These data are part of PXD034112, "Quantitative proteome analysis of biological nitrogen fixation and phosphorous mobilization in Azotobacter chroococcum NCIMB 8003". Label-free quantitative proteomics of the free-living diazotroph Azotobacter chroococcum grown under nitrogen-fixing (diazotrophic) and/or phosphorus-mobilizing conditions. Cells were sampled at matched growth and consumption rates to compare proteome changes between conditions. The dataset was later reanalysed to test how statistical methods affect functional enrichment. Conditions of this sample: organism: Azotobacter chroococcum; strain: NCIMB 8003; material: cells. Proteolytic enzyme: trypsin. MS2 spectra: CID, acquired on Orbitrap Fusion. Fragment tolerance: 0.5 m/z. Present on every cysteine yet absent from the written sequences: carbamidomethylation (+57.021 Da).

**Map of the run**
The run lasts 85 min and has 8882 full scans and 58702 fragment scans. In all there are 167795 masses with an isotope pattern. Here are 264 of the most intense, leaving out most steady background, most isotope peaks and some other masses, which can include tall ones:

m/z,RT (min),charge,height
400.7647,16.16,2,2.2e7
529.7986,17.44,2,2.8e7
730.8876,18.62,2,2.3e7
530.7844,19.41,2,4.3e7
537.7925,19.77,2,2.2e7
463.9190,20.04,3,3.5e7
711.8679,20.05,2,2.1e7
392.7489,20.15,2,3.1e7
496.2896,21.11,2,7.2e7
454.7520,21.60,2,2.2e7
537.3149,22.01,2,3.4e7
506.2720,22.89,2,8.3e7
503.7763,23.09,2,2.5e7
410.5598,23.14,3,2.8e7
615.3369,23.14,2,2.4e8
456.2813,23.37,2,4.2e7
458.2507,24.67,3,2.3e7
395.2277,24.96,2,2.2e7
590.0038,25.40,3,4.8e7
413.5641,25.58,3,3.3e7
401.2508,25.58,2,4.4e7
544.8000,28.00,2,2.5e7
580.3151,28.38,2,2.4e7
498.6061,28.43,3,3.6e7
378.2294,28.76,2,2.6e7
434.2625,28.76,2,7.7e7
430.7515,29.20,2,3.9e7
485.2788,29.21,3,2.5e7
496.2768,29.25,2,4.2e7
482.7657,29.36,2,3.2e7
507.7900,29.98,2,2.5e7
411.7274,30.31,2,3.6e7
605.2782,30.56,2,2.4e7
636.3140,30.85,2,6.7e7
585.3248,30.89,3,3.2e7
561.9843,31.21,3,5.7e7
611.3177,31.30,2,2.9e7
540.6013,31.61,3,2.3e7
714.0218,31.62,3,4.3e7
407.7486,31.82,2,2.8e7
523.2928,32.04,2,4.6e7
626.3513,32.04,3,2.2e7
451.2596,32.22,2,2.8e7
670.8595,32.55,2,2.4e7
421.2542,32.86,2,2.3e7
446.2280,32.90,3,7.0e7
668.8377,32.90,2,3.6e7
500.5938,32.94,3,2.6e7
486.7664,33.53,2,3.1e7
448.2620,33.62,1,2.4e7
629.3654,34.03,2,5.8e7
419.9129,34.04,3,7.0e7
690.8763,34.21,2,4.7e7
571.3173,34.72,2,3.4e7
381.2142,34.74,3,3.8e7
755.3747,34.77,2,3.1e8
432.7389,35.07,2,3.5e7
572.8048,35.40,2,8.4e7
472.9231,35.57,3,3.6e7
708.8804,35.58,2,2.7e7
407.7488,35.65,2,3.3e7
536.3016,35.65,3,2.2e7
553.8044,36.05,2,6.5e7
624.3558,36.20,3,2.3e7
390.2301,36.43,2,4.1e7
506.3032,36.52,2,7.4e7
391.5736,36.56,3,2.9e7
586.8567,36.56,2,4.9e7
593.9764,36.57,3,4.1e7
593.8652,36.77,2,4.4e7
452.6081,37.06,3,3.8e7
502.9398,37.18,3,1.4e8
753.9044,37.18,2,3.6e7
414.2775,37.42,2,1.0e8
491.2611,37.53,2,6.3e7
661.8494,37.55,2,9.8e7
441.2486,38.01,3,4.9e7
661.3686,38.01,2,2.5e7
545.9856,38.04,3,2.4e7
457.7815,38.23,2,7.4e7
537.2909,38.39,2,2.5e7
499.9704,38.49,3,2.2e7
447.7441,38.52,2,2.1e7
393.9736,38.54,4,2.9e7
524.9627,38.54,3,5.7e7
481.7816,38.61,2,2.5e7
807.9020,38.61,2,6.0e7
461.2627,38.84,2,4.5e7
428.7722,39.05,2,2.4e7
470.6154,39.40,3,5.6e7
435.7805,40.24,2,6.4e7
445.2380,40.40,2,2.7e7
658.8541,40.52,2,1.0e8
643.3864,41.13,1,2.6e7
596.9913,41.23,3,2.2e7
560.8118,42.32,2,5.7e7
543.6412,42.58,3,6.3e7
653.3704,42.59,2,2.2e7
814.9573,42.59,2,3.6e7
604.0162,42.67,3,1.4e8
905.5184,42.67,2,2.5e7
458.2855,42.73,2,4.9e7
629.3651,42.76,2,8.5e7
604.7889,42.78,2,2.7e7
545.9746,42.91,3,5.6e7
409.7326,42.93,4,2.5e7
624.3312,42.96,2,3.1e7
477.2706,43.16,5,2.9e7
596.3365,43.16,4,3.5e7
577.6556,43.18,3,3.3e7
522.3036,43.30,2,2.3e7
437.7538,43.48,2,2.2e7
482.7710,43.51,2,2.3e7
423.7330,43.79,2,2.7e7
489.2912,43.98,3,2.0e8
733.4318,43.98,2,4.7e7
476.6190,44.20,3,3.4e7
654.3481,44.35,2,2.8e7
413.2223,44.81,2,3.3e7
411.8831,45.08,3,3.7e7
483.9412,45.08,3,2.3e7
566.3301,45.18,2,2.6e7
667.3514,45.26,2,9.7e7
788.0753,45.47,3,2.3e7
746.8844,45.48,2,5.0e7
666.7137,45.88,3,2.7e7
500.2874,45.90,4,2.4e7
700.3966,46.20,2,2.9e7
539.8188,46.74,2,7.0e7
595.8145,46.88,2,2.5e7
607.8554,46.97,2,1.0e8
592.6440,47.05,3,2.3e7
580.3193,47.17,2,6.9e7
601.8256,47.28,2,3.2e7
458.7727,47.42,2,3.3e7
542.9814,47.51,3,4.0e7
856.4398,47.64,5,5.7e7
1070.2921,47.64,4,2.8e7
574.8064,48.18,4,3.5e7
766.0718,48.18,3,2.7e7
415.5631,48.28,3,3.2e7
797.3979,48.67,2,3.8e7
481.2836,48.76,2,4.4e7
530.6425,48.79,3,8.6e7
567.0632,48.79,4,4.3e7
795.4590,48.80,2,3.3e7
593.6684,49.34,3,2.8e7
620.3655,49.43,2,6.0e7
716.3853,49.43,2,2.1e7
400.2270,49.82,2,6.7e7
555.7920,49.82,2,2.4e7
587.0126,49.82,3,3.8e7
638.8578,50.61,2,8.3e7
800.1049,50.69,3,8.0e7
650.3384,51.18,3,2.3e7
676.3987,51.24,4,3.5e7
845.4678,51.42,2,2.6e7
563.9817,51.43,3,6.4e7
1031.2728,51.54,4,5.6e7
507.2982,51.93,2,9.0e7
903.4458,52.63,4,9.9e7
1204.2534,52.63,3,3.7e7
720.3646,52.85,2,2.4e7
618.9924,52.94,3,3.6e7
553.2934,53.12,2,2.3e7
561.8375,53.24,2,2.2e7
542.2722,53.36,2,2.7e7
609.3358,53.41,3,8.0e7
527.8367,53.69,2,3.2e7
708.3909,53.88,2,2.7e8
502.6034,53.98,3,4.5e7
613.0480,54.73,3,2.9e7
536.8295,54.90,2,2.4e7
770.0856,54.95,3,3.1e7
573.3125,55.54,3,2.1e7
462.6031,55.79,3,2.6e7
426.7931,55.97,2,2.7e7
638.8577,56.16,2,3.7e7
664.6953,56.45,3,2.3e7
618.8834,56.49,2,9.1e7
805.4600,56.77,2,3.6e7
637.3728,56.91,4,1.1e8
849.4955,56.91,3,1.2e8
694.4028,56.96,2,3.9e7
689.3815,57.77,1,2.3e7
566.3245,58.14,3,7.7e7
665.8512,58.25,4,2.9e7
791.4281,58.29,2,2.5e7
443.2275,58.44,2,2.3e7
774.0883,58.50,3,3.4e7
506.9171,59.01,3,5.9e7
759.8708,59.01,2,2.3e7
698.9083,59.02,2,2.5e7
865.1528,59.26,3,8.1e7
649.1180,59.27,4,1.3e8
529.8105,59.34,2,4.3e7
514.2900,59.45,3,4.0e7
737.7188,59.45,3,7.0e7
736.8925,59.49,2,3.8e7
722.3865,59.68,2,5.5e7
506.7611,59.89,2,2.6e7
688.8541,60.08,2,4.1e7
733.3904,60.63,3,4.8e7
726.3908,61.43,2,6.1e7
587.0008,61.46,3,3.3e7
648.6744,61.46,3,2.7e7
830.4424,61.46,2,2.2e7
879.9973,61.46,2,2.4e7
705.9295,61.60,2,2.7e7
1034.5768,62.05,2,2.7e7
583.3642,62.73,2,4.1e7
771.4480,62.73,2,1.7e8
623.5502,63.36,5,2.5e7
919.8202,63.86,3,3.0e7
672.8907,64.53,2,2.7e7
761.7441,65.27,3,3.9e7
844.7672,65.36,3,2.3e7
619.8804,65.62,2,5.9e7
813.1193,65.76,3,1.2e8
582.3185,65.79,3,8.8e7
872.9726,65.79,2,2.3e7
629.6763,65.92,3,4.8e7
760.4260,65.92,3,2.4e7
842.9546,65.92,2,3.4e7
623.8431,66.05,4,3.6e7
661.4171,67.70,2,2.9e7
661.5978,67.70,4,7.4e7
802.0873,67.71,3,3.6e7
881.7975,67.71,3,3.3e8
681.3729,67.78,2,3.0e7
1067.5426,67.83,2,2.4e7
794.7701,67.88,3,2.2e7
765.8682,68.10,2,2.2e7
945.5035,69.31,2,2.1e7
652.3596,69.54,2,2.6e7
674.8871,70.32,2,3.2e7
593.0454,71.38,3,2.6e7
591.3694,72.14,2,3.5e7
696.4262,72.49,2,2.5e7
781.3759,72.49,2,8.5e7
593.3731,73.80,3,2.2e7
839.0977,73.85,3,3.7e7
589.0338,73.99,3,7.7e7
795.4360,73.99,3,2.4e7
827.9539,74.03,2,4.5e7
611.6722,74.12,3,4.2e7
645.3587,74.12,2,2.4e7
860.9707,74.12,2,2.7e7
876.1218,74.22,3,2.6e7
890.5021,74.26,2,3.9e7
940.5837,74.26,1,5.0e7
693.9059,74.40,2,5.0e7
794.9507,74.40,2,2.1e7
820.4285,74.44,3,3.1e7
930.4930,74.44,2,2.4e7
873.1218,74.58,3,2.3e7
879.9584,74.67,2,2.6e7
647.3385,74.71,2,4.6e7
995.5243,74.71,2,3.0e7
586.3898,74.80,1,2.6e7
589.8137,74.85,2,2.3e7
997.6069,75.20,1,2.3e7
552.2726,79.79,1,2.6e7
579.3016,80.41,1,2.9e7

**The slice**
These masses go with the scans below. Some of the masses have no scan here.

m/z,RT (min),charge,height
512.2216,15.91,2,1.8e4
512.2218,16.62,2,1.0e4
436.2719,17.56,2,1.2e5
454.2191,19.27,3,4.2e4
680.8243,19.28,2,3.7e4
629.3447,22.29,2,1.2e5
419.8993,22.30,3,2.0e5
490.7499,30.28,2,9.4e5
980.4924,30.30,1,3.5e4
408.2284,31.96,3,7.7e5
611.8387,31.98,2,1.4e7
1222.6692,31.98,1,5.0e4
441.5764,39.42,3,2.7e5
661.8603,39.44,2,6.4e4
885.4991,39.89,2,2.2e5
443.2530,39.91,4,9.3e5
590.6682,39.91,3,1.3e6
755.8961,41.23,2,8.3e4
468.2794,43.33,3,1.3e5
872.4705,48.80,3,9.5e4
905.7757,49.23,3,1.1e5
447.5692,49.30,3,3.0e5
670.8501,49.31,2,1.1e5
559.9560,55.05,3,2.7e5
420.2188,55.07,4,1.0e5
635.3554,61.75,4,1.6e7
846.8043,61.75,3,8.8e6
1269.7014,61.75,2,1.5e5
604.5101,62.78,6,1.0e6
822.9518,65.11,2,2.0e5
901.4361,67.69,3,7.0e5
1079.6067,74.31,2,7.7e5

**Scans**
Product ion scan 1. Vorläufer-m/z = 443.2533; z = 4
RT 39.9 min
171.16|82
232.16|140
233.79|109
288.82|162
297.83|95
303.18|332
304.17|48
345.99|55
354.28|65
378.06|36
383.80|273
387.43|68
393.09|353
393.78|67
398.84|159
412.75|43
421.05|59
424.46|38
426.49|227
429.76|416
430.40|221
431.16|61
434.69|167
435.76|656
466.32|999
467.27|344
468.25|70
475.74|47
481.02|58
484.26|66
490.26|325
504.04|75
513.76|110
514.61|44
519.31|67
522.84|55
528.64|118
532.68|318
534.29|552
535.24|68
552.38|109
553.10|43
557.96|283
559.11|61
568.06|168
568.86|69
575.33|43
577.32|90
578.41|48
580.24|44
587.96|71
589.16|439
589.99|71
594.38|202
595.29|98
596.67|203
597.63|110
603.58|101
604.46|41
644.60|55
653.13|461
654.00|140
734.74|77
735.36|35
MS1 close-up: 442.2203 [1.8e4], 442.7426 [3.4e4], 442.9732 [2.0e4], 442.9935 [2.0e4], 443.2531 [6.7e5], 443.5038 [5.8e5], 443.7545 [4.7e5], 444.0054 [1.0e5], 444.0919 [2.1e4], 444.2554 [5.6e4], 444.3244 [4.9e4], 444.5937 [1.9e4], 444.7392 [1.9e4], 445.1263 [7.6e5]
Fragment matches: 232.16 [y2+ +GR], 303.18 [y3+ +A], 354.28 [y6++ +LQY], 534.29 [y14+++], 557.96 [y15+++ +A], 171.16 [b2+ +VA], 490.26 [b13+++], 513.76 [b14+++ +A], 233.79 [b5++ or y4++], 297.83 [b6++ or y5++], 393.09 [y10+++ or b11+++], 435.76 [y11+++ or b12+++], 466.32 [y4+ or b5+], 532.68 [b10++ or b15+++], 577.32 [b6-NH3+ or y5-NH3+], 589.16 [y10++ or b11++], 594.38 [y5+ or b6+], 653.13 [y11++ or b12++]
Best candidate: VASAHQKDLLLQYAGR (99%)

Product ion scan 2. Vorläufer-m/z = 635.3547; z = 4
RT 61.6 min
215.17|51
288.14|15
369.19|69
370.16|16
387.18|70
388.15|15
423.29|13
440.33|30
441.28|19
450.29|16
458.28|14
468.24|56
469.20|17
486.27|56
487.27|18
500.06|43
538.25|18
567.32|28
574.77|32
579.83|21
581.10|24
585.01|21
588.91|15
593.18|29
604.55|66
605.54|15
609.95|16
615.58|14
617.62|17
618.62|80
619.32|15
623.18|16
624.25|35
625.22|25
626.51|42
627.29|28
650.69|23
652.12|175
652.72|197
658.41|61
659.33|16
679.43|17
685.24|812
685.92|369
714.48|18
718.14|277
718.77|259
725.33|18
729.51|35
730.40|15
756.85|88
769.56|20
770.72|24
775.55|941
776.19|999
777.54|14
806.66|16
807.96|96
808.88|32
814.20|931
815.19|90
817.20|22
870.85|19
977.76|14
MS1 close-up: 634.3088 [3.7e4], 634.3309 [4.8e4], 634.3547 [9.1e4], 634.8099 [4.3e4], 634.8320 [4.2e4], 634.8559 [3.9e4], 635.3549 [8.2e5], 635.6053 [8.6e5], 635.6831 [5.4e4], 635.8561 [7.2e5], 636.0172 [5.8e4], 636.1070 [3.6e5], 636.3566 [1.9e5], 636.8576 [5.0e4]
Fragment matches: 650.69 [y11++], 618.62 [y16+++], 652.12 [y17+++ +T], 685.24 [y18+++ +V], 718.14 [y19+++ +V], 756.85 [y20+++ +D], 775.55 [y21+++ +G], 814.20 [y22+++ +D], 215.17 [b2+ +VD], 387.18 [b4+ +GD], 486.27 [b5+ +V], 807.96 [y22-H2O+++], 369.19 [b4-H2O+], 468.24 [b5-H2O+], 567.32 [b6-H2O+], 658.41 [a7+], 370.16 [b4-H2O+ isotope], 388.15 [b4+ isotope], 469.20 [b5-H2O+ isotope], 487.27 [b5+ isotope]
Best candidate: VDGDVVTLQALKDADLVNQNVRR (99%)

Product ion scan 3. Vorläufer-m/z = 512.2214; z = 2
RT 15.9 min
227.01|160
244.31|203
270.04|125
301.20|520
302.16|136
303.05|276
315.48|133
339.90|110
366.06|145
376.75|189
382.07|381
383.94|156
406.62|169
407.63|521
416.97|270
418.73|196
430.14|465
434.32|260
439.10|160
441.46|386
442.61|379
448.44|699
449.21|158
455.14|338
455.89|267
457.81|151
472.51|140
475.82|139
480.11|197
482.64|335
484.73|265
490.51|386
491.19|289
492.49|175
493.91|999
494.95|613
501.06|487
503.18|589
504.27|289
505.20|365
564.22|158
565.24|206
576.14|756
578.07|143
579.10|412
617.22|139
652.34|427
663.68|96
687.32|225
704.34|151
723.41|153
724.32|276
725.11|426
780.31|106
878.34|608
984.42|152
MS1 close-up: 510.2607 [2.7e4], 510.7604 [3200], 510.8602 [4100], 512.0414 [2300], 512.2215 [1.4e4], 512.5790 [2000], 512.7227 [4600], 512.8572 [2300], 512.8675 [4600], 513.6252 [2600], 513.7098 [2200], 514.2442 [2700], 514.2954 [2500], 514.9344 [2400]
Fragment matches: 505.20 [y5+], 723.41 [y7+ +M[+15.9949]A], 780.31 [y8+ +G], 301.20 [y3+ or b4+], 430.14 [y4-H2O+ or b5-H2O+], 448.44 [y9++ or y4+], 576.14 [y6+ or b7+], 503.18 [p-H2O++]
Best candidate: GADGM[+15.9949]AGM[+15.9949]PGK (99%)

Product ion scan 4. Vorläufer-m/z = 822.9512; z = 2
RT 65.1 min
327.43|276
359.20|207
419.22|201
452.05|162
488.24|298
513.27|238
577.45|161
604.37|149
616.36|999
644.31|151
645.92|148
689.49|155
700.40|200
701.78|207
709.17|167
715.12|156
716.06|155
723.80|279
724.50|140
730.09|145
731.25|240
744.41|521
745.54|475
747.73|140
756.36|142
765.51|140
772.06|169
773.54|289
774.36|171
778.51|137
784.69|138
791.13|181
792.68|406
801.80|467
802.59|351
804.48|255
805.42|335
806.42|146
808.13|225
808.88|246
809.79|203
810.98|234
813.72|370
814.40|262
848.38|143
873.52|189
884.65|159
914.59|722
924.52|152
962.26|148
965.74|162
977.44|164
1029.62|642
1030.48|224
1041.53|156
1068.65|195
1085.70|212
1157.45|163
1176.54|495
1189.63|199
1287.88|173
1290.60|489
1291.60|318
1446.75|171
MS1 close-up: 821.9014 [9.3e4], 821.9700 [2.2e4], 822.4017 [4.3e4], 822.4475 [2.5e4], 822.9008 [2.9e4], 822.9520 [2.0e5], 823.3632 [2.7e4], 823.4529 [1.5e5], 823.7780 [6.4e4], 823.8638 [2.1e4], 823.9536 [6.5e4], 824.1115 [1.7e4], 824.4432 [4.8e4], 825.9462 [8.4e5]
Fragment matches: 359.20 [y3+ +LAR], 488.24 [y4+ +E], 744.41 [y7+ +QGA], 914.59 [y9+ +GL], 1029.62 [y10+ +D], 1176.54 [y11+ +F], 1290.60 [y12+ +N], 645.92 [y12++], 1446.75 [y14+ +GV], 723.80 [y14++], 773.54 [y15++ +V], 731.25 [b7+], 1157.45 [b12+], 1068.65 [b11-H2O+], 616.36 [y6+ or b6+], 813.72 [p-H2O++], 1030.48 [y10+ isotope], 1291.60 [y12+ isotope]
Best candidate: VVGVNFDGLQGAELAR (99%)

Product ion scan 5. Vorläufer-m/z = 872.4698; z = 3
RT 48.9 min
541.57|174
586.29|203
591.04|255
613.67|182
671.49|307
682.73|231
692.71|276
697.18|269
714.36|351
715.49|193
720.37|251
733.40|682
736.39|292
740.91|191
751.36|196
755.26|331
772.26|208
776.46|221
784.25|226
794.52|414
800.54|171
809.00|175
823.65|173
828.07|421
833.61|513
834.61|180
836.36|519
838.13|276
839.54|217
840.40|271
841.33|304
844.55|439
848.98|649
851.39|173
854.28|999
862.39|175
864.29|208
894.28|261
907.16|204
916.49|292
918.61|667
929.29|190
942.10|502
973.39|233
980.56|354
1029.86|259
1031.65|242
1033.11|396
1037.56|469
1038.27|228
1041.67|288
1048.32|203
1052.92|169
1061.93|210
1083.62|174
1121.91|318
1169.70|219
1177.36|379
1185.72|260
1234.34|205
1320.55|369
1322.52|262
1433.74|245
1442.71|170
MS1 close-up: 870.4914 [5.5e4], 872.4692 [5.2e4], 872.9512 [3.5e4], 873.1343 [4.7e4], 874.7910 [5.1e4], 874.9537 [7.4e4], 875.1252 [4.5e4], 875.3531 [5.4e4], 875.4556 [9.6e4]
Fragment matches: 733.40 [y7+], 918.61 [y9+ +GQ], 1320.55 [y13+], 1433.74 [y14+ +L], 1037.56 [y20++], 720.37 [b14++], 848.98 [b16++ +EE], 823.65 [b24+++], 784.25 [b7+ or b15++]
Best candidate: LGELKDQVVAKLSGEEGQPSSSEVK isolated at M+1 (90%)

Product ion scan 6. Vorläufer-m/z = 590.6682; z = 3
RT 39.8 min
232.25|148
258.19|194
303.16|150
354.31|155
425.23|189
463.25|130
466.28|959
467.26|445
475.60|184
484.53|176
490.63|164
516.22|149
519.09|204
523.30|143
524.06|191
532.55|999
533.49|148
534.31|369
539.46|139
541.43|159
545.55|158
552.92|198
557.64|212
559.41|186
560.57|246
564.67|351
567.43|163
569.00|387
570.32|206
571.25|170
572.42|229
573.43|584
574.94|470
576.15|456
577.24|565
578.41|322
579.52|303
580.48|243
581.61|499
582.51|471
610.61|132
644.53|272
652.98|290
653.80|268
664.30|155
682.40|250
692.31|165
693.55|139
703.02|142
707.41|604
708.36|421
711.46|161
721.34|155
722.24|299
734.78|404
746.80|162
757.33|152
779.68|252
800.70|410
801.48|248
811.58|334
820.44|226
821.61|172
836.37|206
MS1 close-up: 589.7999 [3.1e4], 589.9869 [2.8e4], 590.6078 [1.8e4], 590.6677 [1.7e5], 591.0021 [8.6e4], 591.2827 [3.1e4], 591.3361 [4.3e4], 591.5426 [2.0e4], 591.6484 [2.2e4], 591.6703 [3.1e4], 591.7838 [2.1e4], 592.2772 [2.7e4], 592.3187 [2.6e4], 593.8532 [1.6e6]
The same neutral mass as scan 1, at another charge and at about the same time. The peaks in common include that scan's y2+, y3+ and y14+++.
Fragment matches: 232.25 [y2+ +GR], 303.16 [y3+ +A], 707.41 [y6+ +LQY], 820.44 [y7+ +L], 721.34 [y12++], 800.70 [y14++ +SA], 534.31 [y14+++], 258.19 [b3+ +VAS], 532.55 [b10++], 734.78 [b13++ +LQY], 466.28 [y4+ or b5+], 652.98 [y11++ or b12++]
Best candidate: VASAHQKDLLLQYAGR (99%)

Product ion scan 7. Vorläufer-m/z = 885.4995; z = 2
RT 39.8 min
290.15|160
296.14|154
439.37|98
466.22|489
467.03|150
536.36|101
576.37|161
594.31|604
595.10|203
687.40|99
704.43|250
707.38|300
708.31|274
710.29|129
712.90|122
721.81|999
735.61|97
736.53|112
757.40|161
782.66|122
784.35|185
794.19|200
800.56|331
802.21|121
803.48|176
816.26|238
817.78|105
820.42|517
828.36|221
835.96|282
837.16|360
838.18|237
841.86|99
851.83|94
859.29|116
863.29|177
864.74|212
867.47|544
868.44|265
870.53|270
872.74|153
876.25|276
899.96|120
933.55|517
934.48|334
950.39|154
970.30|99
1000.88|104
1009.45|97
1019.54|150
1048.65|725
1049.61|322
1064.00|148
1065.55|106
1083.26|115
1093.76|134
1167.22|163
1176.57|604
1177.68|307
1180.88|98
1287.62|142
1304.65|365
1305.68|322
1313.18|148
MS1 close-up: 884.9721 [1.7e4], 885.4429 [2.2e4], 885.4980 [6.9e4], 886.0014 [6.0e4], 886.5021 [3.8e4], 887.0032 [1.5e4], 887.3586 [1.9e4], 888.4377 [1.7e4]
The same neutral mass as scan 6, in a different charge state and at about the same time. The peaks in common include scan 6's y6+, y7+, y12++ and y14++.
Fragment matches: 707.38 [y6+], 820.42 [y7+ +L], 933.55 [y8+ +L], 1048.65 [y9+ +D], 1176.57 [y10+ +K], 1304.65 [y11+ +Q], 721.81 [y12++ +H], 800.56 [y14++ +SA], 835.96 [y15++ +A], 950.39 [b9+], 704.43 [b7-H2O+], 466.22 [y4+ or b5+], 576.37 [b6-H2O+ or y5-H2O+], 594.31 [y5+ or b6+], 1287.62 [b12-NH3+ or y11-NH3+], 934.48 [y8+ isotope], 1049.61 [y9+ isotope], 1177.68 [y10+ isotope], 1305.68 [y11+ isotope]
Best candidate: VASAHQKDLLLQYAGR (99%)

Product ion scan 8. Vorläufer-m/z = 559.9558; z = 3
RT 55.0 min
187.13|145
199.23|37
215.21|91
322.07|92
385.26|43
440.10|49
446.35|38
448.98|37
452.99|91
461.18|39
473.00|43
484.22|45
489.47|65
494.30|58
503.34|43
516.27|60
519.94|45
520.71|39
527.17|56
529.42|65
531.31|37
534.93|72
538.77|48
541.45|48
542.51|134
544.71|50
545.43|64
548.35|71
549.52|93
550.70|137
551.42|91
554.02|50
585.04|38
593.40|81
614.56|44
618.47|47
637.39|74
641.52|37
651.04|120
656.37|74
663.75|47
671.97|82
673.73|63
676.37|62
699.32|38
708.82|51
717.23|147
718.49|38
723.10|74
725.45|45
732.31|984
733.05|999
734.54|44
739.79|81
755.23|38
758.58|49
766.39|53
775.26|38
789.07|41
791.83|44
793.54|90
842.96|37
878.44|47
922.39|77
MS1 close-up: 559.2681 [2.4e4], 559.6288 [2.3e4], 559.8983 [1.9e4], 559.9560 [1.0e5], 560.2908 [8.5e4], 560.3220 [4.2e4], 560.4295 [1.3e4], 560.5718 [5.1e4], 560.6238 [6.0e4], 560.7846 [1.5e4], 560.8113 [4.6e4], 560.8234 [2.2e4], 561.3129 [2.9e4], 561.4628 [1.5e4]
Fragment matches: 322.07 [y5++], 529.42 [y8++ +LWD], 651.04 [y10++ +DK], 732.31 [y11++ +Y], 789.07 [y12++ +L], 215.21 [b2+ +TL], 734.54 [b6+], 717.23 [b11++], 766.39 [b12++ +V], 494.30 [y4-H2O+], 187.13 [a2+], 593.40 [y9++ or a5+]
Best candidate: TLYDKLWDMHEVK (99%)

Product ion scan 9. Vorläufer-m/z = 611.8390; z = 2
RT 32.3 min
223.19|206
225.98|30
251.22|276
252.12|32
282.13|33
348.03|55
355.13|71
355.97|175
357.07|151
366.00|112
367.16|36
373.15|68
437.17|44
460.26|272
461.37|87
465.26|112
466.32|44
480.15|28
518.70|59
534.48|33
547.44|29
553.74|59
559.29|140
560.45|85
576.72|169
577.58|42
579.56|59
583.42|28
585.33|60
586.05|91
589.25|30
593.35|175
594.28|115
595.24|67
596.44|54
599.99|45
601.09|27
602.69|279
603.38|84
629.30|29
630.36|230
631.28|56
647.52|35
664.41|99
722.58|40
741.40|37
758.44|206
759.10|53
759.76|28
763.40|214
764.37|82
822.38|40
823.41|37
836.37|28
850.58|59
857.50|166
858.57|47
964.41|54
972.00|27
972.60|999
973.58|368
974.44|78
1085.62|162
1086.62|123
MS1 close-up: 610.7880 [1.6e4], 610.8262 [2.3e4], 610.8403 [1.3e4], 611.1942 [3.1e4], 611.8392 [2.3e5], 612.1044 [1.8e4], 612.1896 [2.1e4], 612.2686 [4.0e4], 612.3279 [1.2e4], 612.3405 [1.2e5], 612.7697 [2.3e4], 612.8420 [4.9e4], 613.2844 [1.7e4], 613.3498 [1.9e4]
Fragment matches: 373.15 [y3+ +PTR], 460.26 [y4+ +S], 559.29 [y5+ +V], 630.36 [y6+ +A], 758.44 [y7+ +Q], 857.50 [y8+ +V], 972.60 [y9+ +D], 1085.62 [y10+ +I], 251.22 [b2+ +HI], 465.26 [b4+ +DV], 593.35 [b5+ +Q], 664.41 [b6+ +A], 763.40 [b7+ +V], 850.58 [b8+ +S], 355.13 [y3-H2O+], 741.40 [y7-NH3+], 223.19 [a2+], 437.17 [a4+], 602.69 [p-H2O++], 461.37 [y4+ isotope], 466.32 [b4+ isotope], 631.28 [y6+ isotope], 764.37 [b7+ isotope], 858.57 [y8+ isotope], 973.58 [y9+ isotope], 1086.62 [y10+ isotope]
Best candidate: HIDVQAVSPTR (99%)

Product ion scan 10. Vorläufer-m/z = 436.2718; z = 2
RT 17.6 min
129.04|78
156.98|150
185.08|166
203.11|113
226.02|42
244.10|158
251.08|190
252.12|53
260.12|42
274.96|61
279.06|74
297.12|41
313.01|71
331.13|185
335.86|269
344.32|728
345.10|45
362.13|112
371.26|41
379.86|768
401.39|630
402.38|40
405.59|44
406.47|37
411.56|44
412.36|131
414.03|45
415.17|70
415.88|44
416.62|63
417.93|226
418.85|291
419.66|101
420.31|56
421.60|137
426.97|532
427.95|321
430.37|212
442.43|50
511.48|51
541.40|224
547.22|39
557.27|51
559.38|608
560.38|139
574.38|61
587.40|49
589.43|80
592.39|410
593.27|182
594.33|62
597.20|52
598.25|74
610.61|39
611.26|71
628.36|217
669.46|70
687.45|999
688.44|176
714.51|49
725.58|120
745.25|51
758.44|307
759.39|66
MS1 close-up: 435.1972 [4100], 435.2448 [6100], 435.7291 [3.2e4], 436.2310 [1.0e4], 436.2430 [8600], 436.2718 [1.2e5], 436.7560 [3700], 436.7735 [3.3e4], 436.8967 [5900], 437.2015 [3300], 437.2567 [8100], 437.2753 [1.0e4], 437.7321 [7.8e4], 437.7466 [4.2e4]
Fragment matches: 244.10 [y2+ +PK], 331.13 [y3+ +S], 430.37 [y4+ +V], 559.38 [y5+ +E], 687.45 [y6+ +K], 344.32 [y6++], 758.44 [y7+ +A], 379.86 [y7++], 185.08 [b2+ +IA], 442.43 [b4+ +KE], 541.40 [b5+ +V], 628.36 [b6+ +S], 725.58 [b7+ +P], 129.04 [y1-H2O+], 669.46 [y6-H2O+], 611.26 [b6-NH3+], 156.98 [a2+], 426.97 [p-H2O++], 560.38 [y5+ isotope], 688.44 [y6+ isotope], 759.39 [y7+ isotope]
Best candidate: IAKEVSPK (99%)

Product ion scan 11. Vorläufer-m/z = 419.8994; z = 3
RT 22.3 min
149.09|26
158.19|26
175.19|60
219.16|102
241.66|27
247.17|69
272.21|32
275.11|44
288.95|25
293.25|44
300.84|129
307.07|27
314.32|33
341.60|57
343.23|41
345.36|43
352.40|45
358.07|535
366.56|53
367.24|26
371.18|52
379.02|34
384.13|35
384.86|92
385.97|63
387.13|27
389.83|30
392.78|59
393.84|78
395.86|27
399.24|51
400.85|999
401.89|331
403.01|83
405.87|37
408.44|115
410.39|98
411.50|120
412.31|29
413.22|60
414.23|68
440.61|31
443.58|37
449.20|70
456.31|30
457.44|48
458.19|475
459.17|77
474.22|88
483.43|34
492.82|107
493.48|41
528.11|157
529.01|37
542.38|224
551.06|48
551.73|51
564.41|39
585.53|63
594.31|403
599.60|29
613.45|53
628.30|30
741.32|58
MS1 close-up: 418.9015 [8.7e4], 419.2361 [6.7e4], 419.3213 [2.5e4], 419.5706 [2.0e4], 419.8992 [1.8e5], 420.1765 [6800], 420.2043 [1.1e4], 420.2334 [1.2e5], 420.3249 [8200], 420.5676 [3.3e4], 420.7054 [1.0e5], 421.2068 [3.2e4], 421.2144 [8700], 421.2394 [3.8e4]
Fragment matches: 175.19 [y1+ +R], 345.36 [y3+ +AV], 474.22 [y4+ +E], 400.85 [y7++ +GLR], 358.07 [y9+++ +RD], 594.31 [y10++ +D], 343.23 [b3+ +ADR], 628.30 [b6+ +DGL], 492.82 [b9++ +REA], 542.38 [b10++ +V], 458.19 [b4+ or y8++]
Best candidate: ADRDGLREAVR (90%)

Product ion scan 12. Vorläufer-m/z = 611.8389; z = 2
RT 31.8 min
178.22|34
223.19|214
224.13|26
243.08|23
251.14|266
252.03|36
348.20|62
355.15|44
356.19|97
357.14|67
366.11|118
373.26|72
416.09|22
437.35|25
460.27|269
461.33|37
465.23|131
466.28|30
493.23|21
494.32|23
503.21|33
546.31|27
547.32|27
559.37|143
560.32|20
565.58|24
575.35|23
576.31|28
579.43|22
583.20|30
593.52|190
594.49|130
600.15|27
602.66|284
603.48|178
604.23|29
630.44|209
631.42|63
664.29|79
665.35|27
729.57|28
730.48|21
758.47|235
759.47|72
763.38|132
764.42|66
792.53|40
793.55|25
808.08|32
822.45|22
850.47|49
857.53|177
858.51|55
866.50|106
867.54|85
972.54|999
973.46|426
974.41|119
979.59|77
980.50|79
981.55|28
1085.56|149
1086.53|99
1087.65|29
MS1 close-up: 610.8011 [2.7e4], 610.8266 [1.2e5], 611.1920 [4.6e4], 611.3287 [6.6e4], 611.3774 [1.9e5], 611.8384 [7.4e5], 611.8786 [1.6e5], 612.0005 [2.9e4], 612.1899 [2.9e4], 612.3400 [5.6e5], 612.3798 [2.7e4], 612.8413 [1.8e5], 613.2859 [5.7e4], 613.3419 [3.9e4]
Same precursor as scan 9. The peaks in common include that scan's y3+, y4+, y5+, y6+, y7+, y8+, y9+ and y10+.
Fragment matches: 373.26 [y3+ +PTR], 460.27 [y4+ +S], 559.37 [y5+ +V], 630.44 [y6+ +A], 758.47 [y7+ +Q], 857.53 [y8+ +V], 972.54 [y9+ +D], 1085.56 [y10+ +I], 251.14 [b2+ +HI], 366.11 [b3+ +D], 465.23 [b4+ +V], 664.29 [b6+ +QA], 763.38 [b7+ +V], 850.47 [b8+ +S], 355.15 [y3-H2O+], 356.19 [y3-NH3+], 348.20 [b3-H2O+], 575.35 [b5-H2O+], 576.31 [b5-NH3+], 223.19 [a2+], 437.35 [a4+], 822.45 [a8+], 602.66 [p-H2O++], 461.33 [y4+ isotope], 466.28 [b4+ isotope], 560.32 [y5+ isotope], 631.42 [y6+ isotope], 665.35 [b6+ isotope], 759.47 [y7+ isotope], 764.42 [b7+ isotope], 858.51 [y8+ isotope], 973.46 [y9+ isotope], 1086.53 [y10+ isotope]
Best candidate: HIDVQAVSPTR (99%)

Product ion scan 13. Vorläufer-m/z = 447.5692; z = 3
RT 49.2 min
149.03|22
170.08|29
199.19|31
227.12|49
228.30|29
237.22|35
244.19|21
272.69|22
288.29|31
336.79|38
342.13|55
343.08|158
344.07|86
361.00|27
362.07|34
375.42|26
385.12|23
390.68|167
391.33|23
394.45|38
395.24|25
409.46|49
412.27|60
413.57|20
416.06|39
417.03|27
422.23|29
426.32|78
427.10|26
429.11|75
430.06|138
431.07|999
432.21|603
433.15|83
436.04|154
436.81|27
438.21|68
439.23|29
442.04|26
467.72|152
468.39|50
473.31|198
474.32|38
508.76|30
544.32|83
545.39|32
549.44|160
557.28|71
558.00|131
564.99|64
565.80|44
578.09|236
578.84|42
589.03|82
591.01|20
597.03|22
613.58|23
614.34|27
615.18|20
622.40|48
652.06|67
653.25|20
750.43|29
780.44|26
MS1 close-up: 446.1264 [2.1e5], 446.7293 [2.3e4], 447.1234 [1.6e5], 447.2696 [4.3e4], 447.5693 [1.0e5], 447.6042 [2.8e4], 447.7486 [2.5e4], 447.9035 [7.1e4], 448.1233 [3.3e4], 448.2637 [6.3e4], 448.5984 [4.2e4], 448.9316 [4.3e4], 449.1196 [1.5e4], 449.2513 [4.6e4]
Fragment matches: 288.29 [y2+ +LR], 473.31 [y4+ +GQ], 544.32 [y5+ +A], 467.72 [y8++ +FDK], 549.44 [y9++ +Y], 578.09 [y10++ +G], 244.19 [b2+ +WG], 390.68 [b6-NH3++ or b6-H2O++], 474.32 [y4+ isotope], 545.39 [y5+ isotope]
Best candidate: WGYFDKAGQLR (99%)

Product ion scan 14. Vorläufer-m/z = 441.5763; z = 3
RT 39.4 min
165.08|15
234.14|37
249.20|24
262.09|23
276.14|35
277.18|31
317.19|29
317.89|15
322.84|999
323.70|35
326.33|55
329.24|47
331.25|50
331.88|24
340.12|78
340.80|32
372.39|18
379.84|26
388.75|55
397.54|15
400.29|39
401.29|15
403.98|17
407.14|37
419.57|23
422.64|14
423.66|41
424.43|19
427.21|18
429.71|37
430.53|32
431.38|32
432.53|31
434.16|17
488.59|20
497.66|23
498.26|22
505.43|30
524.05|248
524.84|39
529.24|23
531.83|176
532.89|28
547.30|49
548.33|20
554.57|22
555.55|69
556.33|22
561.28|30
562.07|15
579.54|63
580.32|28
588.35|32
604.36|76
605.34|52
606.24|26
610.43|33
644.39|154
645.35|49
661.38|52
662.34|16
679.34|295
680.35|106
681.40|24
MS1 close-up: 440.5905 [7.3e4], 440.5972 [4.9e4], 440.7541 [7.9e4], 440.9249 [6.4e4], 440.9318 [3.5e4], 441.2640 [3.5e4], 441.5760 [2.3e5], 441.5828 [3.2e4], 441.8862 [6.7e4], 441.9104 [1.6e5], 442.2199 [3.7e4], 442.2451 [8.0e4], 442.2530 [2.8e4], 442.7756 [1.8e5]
Fragment matches: 329.24 [y3+ +PGR], 400.29 [y4+ +A], 547.30 [y5+ +F], 644.39 [y6+ +P], 322.84 [y6++], 679.34 [b7+], 388.75 [b8++ +P], 234.14 [b3-H2O+], 401.29 [y4+ isotope], 548.33 [y5+ isotope], 645.35 [y6+ isotope], 680.35 [b7+ isotope]
Best candidate: GGHQVTVPFAPGR (99%)

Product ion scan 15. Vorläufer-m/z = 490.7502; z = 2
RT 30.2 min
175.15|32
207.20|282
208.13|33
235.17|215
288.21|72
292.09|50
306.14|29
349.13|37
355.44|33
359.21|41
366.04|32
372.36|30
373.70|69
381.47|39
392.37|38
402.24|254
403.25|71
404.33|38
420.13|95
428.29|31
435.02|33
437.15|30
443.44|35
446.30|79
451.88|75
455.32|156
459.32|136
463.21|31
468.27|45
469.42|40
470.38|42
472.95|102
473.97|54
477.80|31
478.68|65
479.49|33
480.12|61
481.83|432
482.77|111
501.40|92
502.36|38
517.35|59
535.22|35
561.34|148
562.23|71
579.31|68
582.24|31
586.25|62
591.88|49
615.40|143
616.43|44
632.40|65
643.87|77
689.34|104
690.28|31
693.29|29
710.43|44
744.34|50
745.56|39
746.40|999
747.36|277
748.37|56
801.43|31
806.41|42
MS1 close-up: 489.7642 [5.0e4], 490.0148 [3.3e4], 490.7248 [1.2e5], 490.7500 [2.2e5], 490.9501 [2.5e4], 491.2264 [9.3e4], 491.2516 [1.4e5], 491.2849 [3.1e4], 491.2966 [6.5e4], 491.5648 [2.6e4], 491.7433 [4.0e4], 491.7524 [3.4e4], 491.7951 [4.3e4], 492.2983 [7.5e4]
Fragment matches: 175.15 [y1+ +R], 288.21 [y2+ +L], 359.21 [y3+ +A], 446.30 [y4+ +S], 561.34 [y5+ +D], 632.40 [y6+ +A], 689.34 [y7+ +G], 746.40 [y8+ +G], 455.32 [y9++ +Y], 235.17 [b2+ +AY], 292.09 [b3+ +G], 349.13 [b4+ +G], 420.13 [b5+ +A], 535.22 [b6+ +D], 693.29 [b8+ +SA], 806.41 [b9+ +L], 428.29 [y4-H2O+], 615.40 [y6-NH3+], 402.24 [b5-H2O+], 207.20 [a2+], 481.83 [p-H2O++], 403.25 [b5-H2O+ isotope], 562.23 [y5+ isotope], 616.43 [y6-NH3+ isotope], 690.28 [y7+ isotope], 747.36 [y8+ isotope]
Best candidate: AYGGADSALR (99%)

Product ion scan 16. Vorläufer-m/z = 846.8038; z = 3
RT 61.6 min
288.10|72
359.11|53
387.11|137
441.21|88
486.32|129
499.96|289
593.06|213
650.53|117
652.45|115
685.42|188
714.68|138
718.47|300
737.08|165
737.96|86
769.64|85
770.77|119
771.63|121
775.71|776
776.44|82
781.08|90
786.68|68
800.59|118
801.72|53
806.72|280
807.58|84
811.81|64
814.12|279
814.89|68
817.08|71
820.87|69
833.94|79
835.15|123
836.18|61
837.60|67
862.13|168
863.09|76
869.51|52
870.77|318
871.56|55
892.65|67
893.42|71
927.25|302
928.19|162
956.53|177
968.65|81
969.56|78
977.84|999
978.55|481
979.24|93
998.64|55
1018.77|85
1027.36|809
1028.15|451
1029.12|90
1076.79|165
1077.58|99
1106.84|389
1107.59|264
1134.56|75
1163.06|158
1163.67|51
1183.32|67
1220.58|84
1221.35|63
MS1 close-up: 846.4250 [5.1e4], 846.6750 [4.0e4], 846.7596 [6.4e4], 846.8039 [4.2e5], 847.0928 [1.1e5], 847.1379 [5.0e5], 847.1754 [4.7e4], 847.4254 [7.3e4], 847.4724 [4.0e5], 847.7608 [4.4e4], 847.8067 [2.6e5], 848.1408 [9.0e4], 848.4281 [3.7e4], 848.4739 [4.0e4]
Same neutral mass as scan 2, in a different charge state and at about the same time. Recurring here: that scan's b4+, b5+, y11++, y18+++, y19+++, y21+++ and y22+++.
Fragment matches: 593.06 [y10++], 650.53 [y11++ +D], 714.68 [y12++ +K], 806.72 [y14++ +AL], 870.77 [y15++ +Q], 977.84 [y17++ +TL], 1027.36 [y18++ +V], 685.42 [y18+++], 1076.79 [y19++ +V], 718.47 [y19+++], 1163.06 [y21++ +GD], 775.71 [y21+++], 1220.58 [y22++ +D], 814.12 [y22+++], 387.11 [b4+], 486.32 [b5+ +V], 968.65 [y17-H2O++], 359.11 [a4+], 499.96 [y8++ or b10++], 770.77 [b15++ or y13++], 927.25 [y16++ or b9+]
Best candidate: VDGDVVTLQALKDADLVNQNVRR (99%)

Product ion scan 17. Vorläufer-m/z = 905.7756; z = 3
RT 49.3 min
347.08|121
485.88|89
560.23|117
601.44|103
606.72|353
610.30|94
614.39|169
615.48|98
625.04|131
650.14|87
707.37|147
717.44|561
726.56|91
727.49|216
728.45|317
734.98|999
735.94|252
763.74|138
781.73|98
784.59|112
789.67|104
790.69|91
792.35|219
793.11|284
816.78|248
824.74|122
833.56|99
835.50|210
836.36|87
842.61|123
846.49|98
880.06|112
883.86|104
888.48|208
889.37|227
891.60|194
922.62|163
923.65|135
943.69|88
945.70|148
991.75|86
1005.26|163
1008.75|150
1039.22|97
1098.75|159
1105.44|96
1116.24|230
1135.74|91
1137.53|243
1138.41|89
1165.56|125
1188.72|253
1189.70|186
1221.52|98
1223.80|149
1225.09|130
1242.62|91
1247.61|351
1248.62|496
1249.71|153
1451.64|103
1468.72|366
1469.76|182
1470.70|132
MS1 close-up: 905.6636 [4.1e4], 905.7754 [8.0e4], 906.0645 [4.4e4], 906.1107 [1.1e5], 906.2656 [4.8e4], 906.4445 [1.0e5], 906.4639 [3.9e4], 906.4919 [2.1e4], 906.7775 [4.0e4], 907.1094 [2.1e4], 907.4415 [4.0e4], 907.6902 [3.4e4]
Fragment matches: 347.08 [y3+ +DGR], 560.23 [y5+ +NV], 707.37 [y6+ +F], 835.50 [y7+ +Q], 922.62 [y8+ +S], 1137.53 [y10+ +SQ], 1468.72 [y13+ +PYA], 734.98 [y13++], 784.59 [y14++ +V], 1223.80 [y22++], 1247.61 [b11+], 833.56 [b15++], 1005.26 [b18++ +QSQ], 1242.62 [b22++], 1451.64 [y13-NH3+], 888.48 [b8-NH3+ or b16-H2O++], 1135.74 [b20++ or y20-H2O++], 836.36 [y7+ isotope], 1138.41 [y10+ isotope], 1469.76 [y13+ isotope]
Best candidate: IRTGQYEGNEVPYASQSQFNVDGR (99%)

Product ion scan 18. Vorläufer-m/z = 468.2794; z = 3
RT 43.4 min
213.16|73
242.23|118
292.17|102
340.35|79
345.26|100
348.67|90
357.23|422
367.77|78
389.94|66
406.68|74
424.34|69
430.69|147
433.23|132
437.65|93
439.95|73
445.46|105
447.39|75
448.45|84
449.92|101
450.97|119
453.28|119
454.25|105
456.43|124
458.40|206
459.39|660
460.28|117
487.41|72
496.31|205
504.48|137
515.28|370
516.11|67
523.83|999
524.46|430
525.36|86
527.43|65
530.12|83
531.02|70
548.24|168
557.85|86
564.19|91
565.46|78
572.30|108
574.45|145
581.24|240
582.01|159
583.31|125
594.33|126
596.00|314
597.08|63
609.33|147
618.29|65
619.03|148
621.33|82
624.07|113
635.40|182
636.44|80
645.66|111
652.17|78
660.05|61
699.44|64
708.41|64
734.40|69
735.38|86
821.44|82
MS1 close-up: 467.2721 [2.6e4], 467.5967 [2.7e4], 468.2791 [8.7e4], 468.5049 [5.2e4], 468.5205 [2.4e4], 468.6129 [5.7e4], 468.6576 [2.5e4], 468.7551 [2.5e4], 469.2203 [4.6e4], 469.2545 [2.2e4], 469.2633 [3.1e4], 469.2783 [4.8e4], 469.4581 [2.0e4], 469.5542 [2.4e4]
Fragment matches: 345.26 [y3+ +IGR], 458.40 [y4+ +L], 821.44 [y7+ +DFT], 523.83 [y9++ +PK], 581.24 [y10++ +D], 645.66 [y11++ +K], 242.23 [b2+ +LK], 357.23 [b3+ +D], 530.12 [b9++], 565.46 [b5-NH3+]
Best candidate: LKDPKDFTLIGR (99%)

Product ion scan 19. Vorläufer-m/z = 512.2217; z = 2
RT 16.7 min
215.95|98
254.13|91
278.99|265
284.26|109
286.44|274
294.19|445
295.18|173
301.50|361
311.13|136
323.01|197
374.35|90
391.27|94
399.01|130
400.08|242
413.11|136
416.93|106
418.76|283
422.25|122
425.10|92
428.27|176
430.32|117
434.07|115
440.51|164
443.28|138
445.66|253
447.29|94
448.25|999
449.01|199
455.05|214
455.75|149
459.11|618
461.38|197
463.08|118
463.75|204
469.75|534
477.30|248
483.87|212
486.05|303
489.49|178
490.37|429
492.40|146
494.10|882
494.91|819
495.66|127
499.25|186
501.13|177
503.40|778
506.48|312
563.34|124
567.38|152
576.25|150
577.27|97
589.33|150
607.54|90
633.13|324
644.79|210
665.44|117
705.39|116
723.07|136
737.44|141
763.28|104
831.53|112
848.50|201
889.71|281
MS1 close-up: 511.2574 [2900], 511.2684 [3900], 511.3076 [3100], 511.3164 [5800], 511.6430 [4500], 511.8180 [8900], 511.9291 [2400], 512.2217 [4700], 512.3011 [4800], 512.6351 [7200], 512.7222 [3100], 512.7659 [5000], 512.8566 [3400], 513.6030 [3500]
Fragment matches: 301.50 [y3+ +PGK], 430.32 [b5-H2O+ or y4-H2O+], 448.25 [y4+ or b5+], 576.25 [b7+ or y6+], 503.40 [p-H2O++]
Best candidate: GADGM[+15.9949]AGM[+15.9949]PGK (98%)

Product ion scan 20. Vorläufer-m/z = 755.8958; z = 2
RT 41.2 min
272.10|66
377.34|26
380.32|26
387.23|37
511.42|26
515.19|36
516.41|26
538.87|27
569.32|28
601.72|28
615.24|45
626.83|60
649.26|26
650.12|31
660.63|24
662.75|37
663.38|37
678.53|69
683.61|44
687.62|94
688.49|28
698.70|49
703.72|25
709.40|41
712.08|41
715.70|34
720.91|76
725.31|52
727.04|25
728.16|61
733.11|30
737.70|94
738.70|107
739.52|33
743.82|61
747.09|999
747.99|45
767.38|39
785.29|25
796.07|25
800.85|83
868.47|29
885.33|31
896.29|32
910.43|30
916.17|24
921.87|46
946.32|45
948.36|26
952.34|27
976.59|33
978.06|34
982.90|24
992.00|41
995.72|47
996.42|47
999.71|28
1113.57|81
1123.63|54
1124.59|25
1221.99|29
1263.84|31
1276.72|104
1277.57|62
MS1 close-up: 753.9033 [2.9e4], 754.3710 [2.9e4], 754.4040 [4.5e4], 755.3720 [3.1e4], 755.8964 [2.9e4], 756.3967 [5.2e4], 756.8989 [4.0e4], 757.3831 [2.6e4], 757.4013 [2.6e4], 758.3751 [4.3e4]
Fragment matches: 272.10 [y2+ +PR], 1113.57 [y10+], 1276.72 [y11+ +Y], 687.62 [y12++ +P], 747.09 [p-H2O++], 1277.57 [y11+ isotope]
Best candidate: HPYTQELLGAEPR (50%)

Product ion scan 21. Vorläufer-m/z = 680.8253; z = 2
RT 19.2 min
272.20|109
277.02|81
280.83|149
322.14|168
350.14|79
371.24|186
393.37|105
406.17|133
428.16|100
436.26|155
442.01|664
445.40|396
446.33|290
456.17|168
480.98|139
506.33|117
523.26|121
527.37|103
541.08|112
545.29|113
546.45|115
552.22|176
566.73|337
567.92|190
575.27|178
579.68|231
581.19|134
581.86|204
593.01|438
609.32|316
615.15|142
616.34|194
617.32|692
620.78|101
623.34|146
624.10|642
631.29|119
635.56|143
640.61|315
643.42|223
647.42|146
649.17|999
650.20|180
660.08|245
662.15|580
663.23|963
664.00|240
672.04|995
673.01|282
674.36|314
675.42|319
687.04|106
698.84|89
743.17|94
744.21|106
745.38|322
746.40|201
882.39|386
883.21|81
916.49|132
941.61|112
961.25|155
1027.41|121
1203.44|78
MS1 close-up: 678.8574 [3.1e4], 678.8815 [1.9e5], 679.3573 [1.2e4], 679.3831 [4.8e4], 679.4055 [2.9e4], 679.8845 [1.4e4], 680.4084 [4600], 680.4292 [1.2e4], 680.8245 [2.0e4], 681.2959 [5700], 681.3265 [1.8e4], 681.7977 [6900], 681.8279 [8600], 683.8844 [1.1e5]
Fragment matches: 445.40 [y4+], 617.32 [y6+ +GD], 674.36 [y7+ +G], 745.38 [y8+ +A], 882.39 [y9+ +H], 442.01 [y9++], 506.33 [y10++ +E], 623.34 [y12++ +SF], 350.14 [b3+ +DSF], 616.34 [b5+ +EH], 744.21 [b7+ +AG], 1027.41 [b10-NH3+], 322.14 [a3+], 672.04 [p-H2O++], 746.40 [y8+ isotope], 883.21 [y9+ isotope]
Best candidate: DSFEHAGGDKAAR (99%)

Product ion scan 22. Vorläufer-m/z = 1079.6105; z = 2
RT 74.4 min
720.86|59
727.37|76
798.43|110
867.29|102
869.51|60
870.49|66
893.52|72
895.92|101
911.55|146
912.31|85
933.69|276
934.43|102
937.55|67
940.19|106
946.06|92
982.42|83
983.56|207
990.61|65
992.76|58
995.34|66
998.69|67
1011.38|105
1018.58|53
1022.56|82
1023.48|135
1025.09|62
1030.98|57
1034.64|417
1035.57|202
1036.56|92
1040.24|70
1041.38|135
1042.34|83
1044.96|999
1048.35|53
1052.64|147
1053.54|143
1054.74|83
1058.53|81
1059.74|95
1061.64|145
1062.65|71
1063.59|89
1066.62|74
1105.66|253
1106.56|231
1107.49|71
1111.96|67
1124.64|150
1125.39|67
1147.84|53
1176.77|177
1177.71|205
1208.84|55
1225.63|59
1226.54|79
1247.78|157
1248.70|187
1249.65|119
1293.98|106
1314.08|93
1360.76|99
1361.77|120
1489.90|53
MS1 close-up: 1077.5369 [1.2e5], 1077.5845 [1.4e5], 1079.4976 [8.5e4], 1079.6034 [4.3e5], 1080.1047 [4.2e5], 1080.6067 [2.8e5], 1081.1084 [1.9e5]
Fragment matches: 933.69 [y9+], 1034.64 [y10+ +T], 1105.66 [y11+ +A], 1176.77 [y12+ +A], 1247.78 [y13+ +A], 1360.76 [y14+ +L], 727.37 [b8+], 798.43 [b9+ +A], 911.55 [b10+ +L], 982.42 [b11+ +A], 1124.64 [b13+ +AA], 1225.63 [b14+ +T], 893.52 [b10-H2O+]
Best candidate: ALLGEADGALAAATPILYGGSVK (90%)

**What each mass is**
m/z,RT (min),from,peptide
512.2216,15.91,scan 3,GADGM[+15.9949]AGM[+15.9949]PGK
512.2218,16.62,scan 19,GADGM[+15.9949]AGM[+15.9949]PGK
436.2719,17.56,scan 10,IAKEVSPK
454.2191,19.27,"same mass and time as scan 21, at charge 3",DSFEHAGGDKAAR
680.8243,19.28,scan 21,DSFEHAGGDKAAR
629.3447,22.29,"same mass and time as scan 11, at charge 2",ADRDGLREAVR
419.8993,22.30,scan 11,ADRDGLREAVR
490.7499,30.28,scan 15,AYGGADSALR
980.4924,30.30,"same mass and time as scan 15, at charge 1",AYGGADSALR
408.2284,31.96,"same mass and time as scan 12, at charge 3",HIDVQAVSPTR
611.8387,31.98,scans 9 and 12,HIDVQAVSPTR
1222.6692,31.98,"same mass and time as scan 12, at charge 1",HIDVQAVSPTR
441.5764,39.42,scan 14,GGHQVTVPFAPGR
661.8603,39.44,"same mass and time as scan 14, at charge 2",GGHQVTVPFAPGR
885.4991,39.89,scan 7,VASAHQKDLLLQYAGR
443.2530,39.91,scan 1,VASAHQKDLLLQYAGR
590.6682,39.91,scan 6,VASAHQKDLLLQYAGR
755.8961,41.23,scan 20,HPYTQELLGAEPR (only a guess)
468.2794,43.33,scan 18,LKDPKDFTLIGR
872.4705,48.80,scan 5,LGELKDQVVAKLSGEEGQPSSSEVK isolated at M+1
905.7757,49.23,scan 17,IRTGQYEGNEVPYASQSQFNVDGR
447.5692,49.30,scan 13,WGYFDKAGQLR
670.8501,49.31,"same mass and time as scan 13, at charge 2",WGYFDKAGQLR
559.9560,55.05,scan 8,TLYDKLWDMHEVK
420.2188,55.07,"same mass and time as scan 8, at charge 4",TLYDKLWDMHEVK
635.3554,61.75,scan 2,VDGDVVTLQALKDADLVNQNVRR
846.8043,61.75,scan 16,VDGDVVTLQALKDADLVNQNVRR
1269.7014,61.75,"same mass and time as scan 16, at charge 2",VDGDVVTLQALKDADLVNQNVRR
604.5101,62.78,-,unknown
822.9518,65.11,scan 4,VVGVNFDGLQGAELAR
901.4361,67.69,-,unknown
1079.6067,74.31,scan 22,ALLGEADGALAAATPILYGGSVK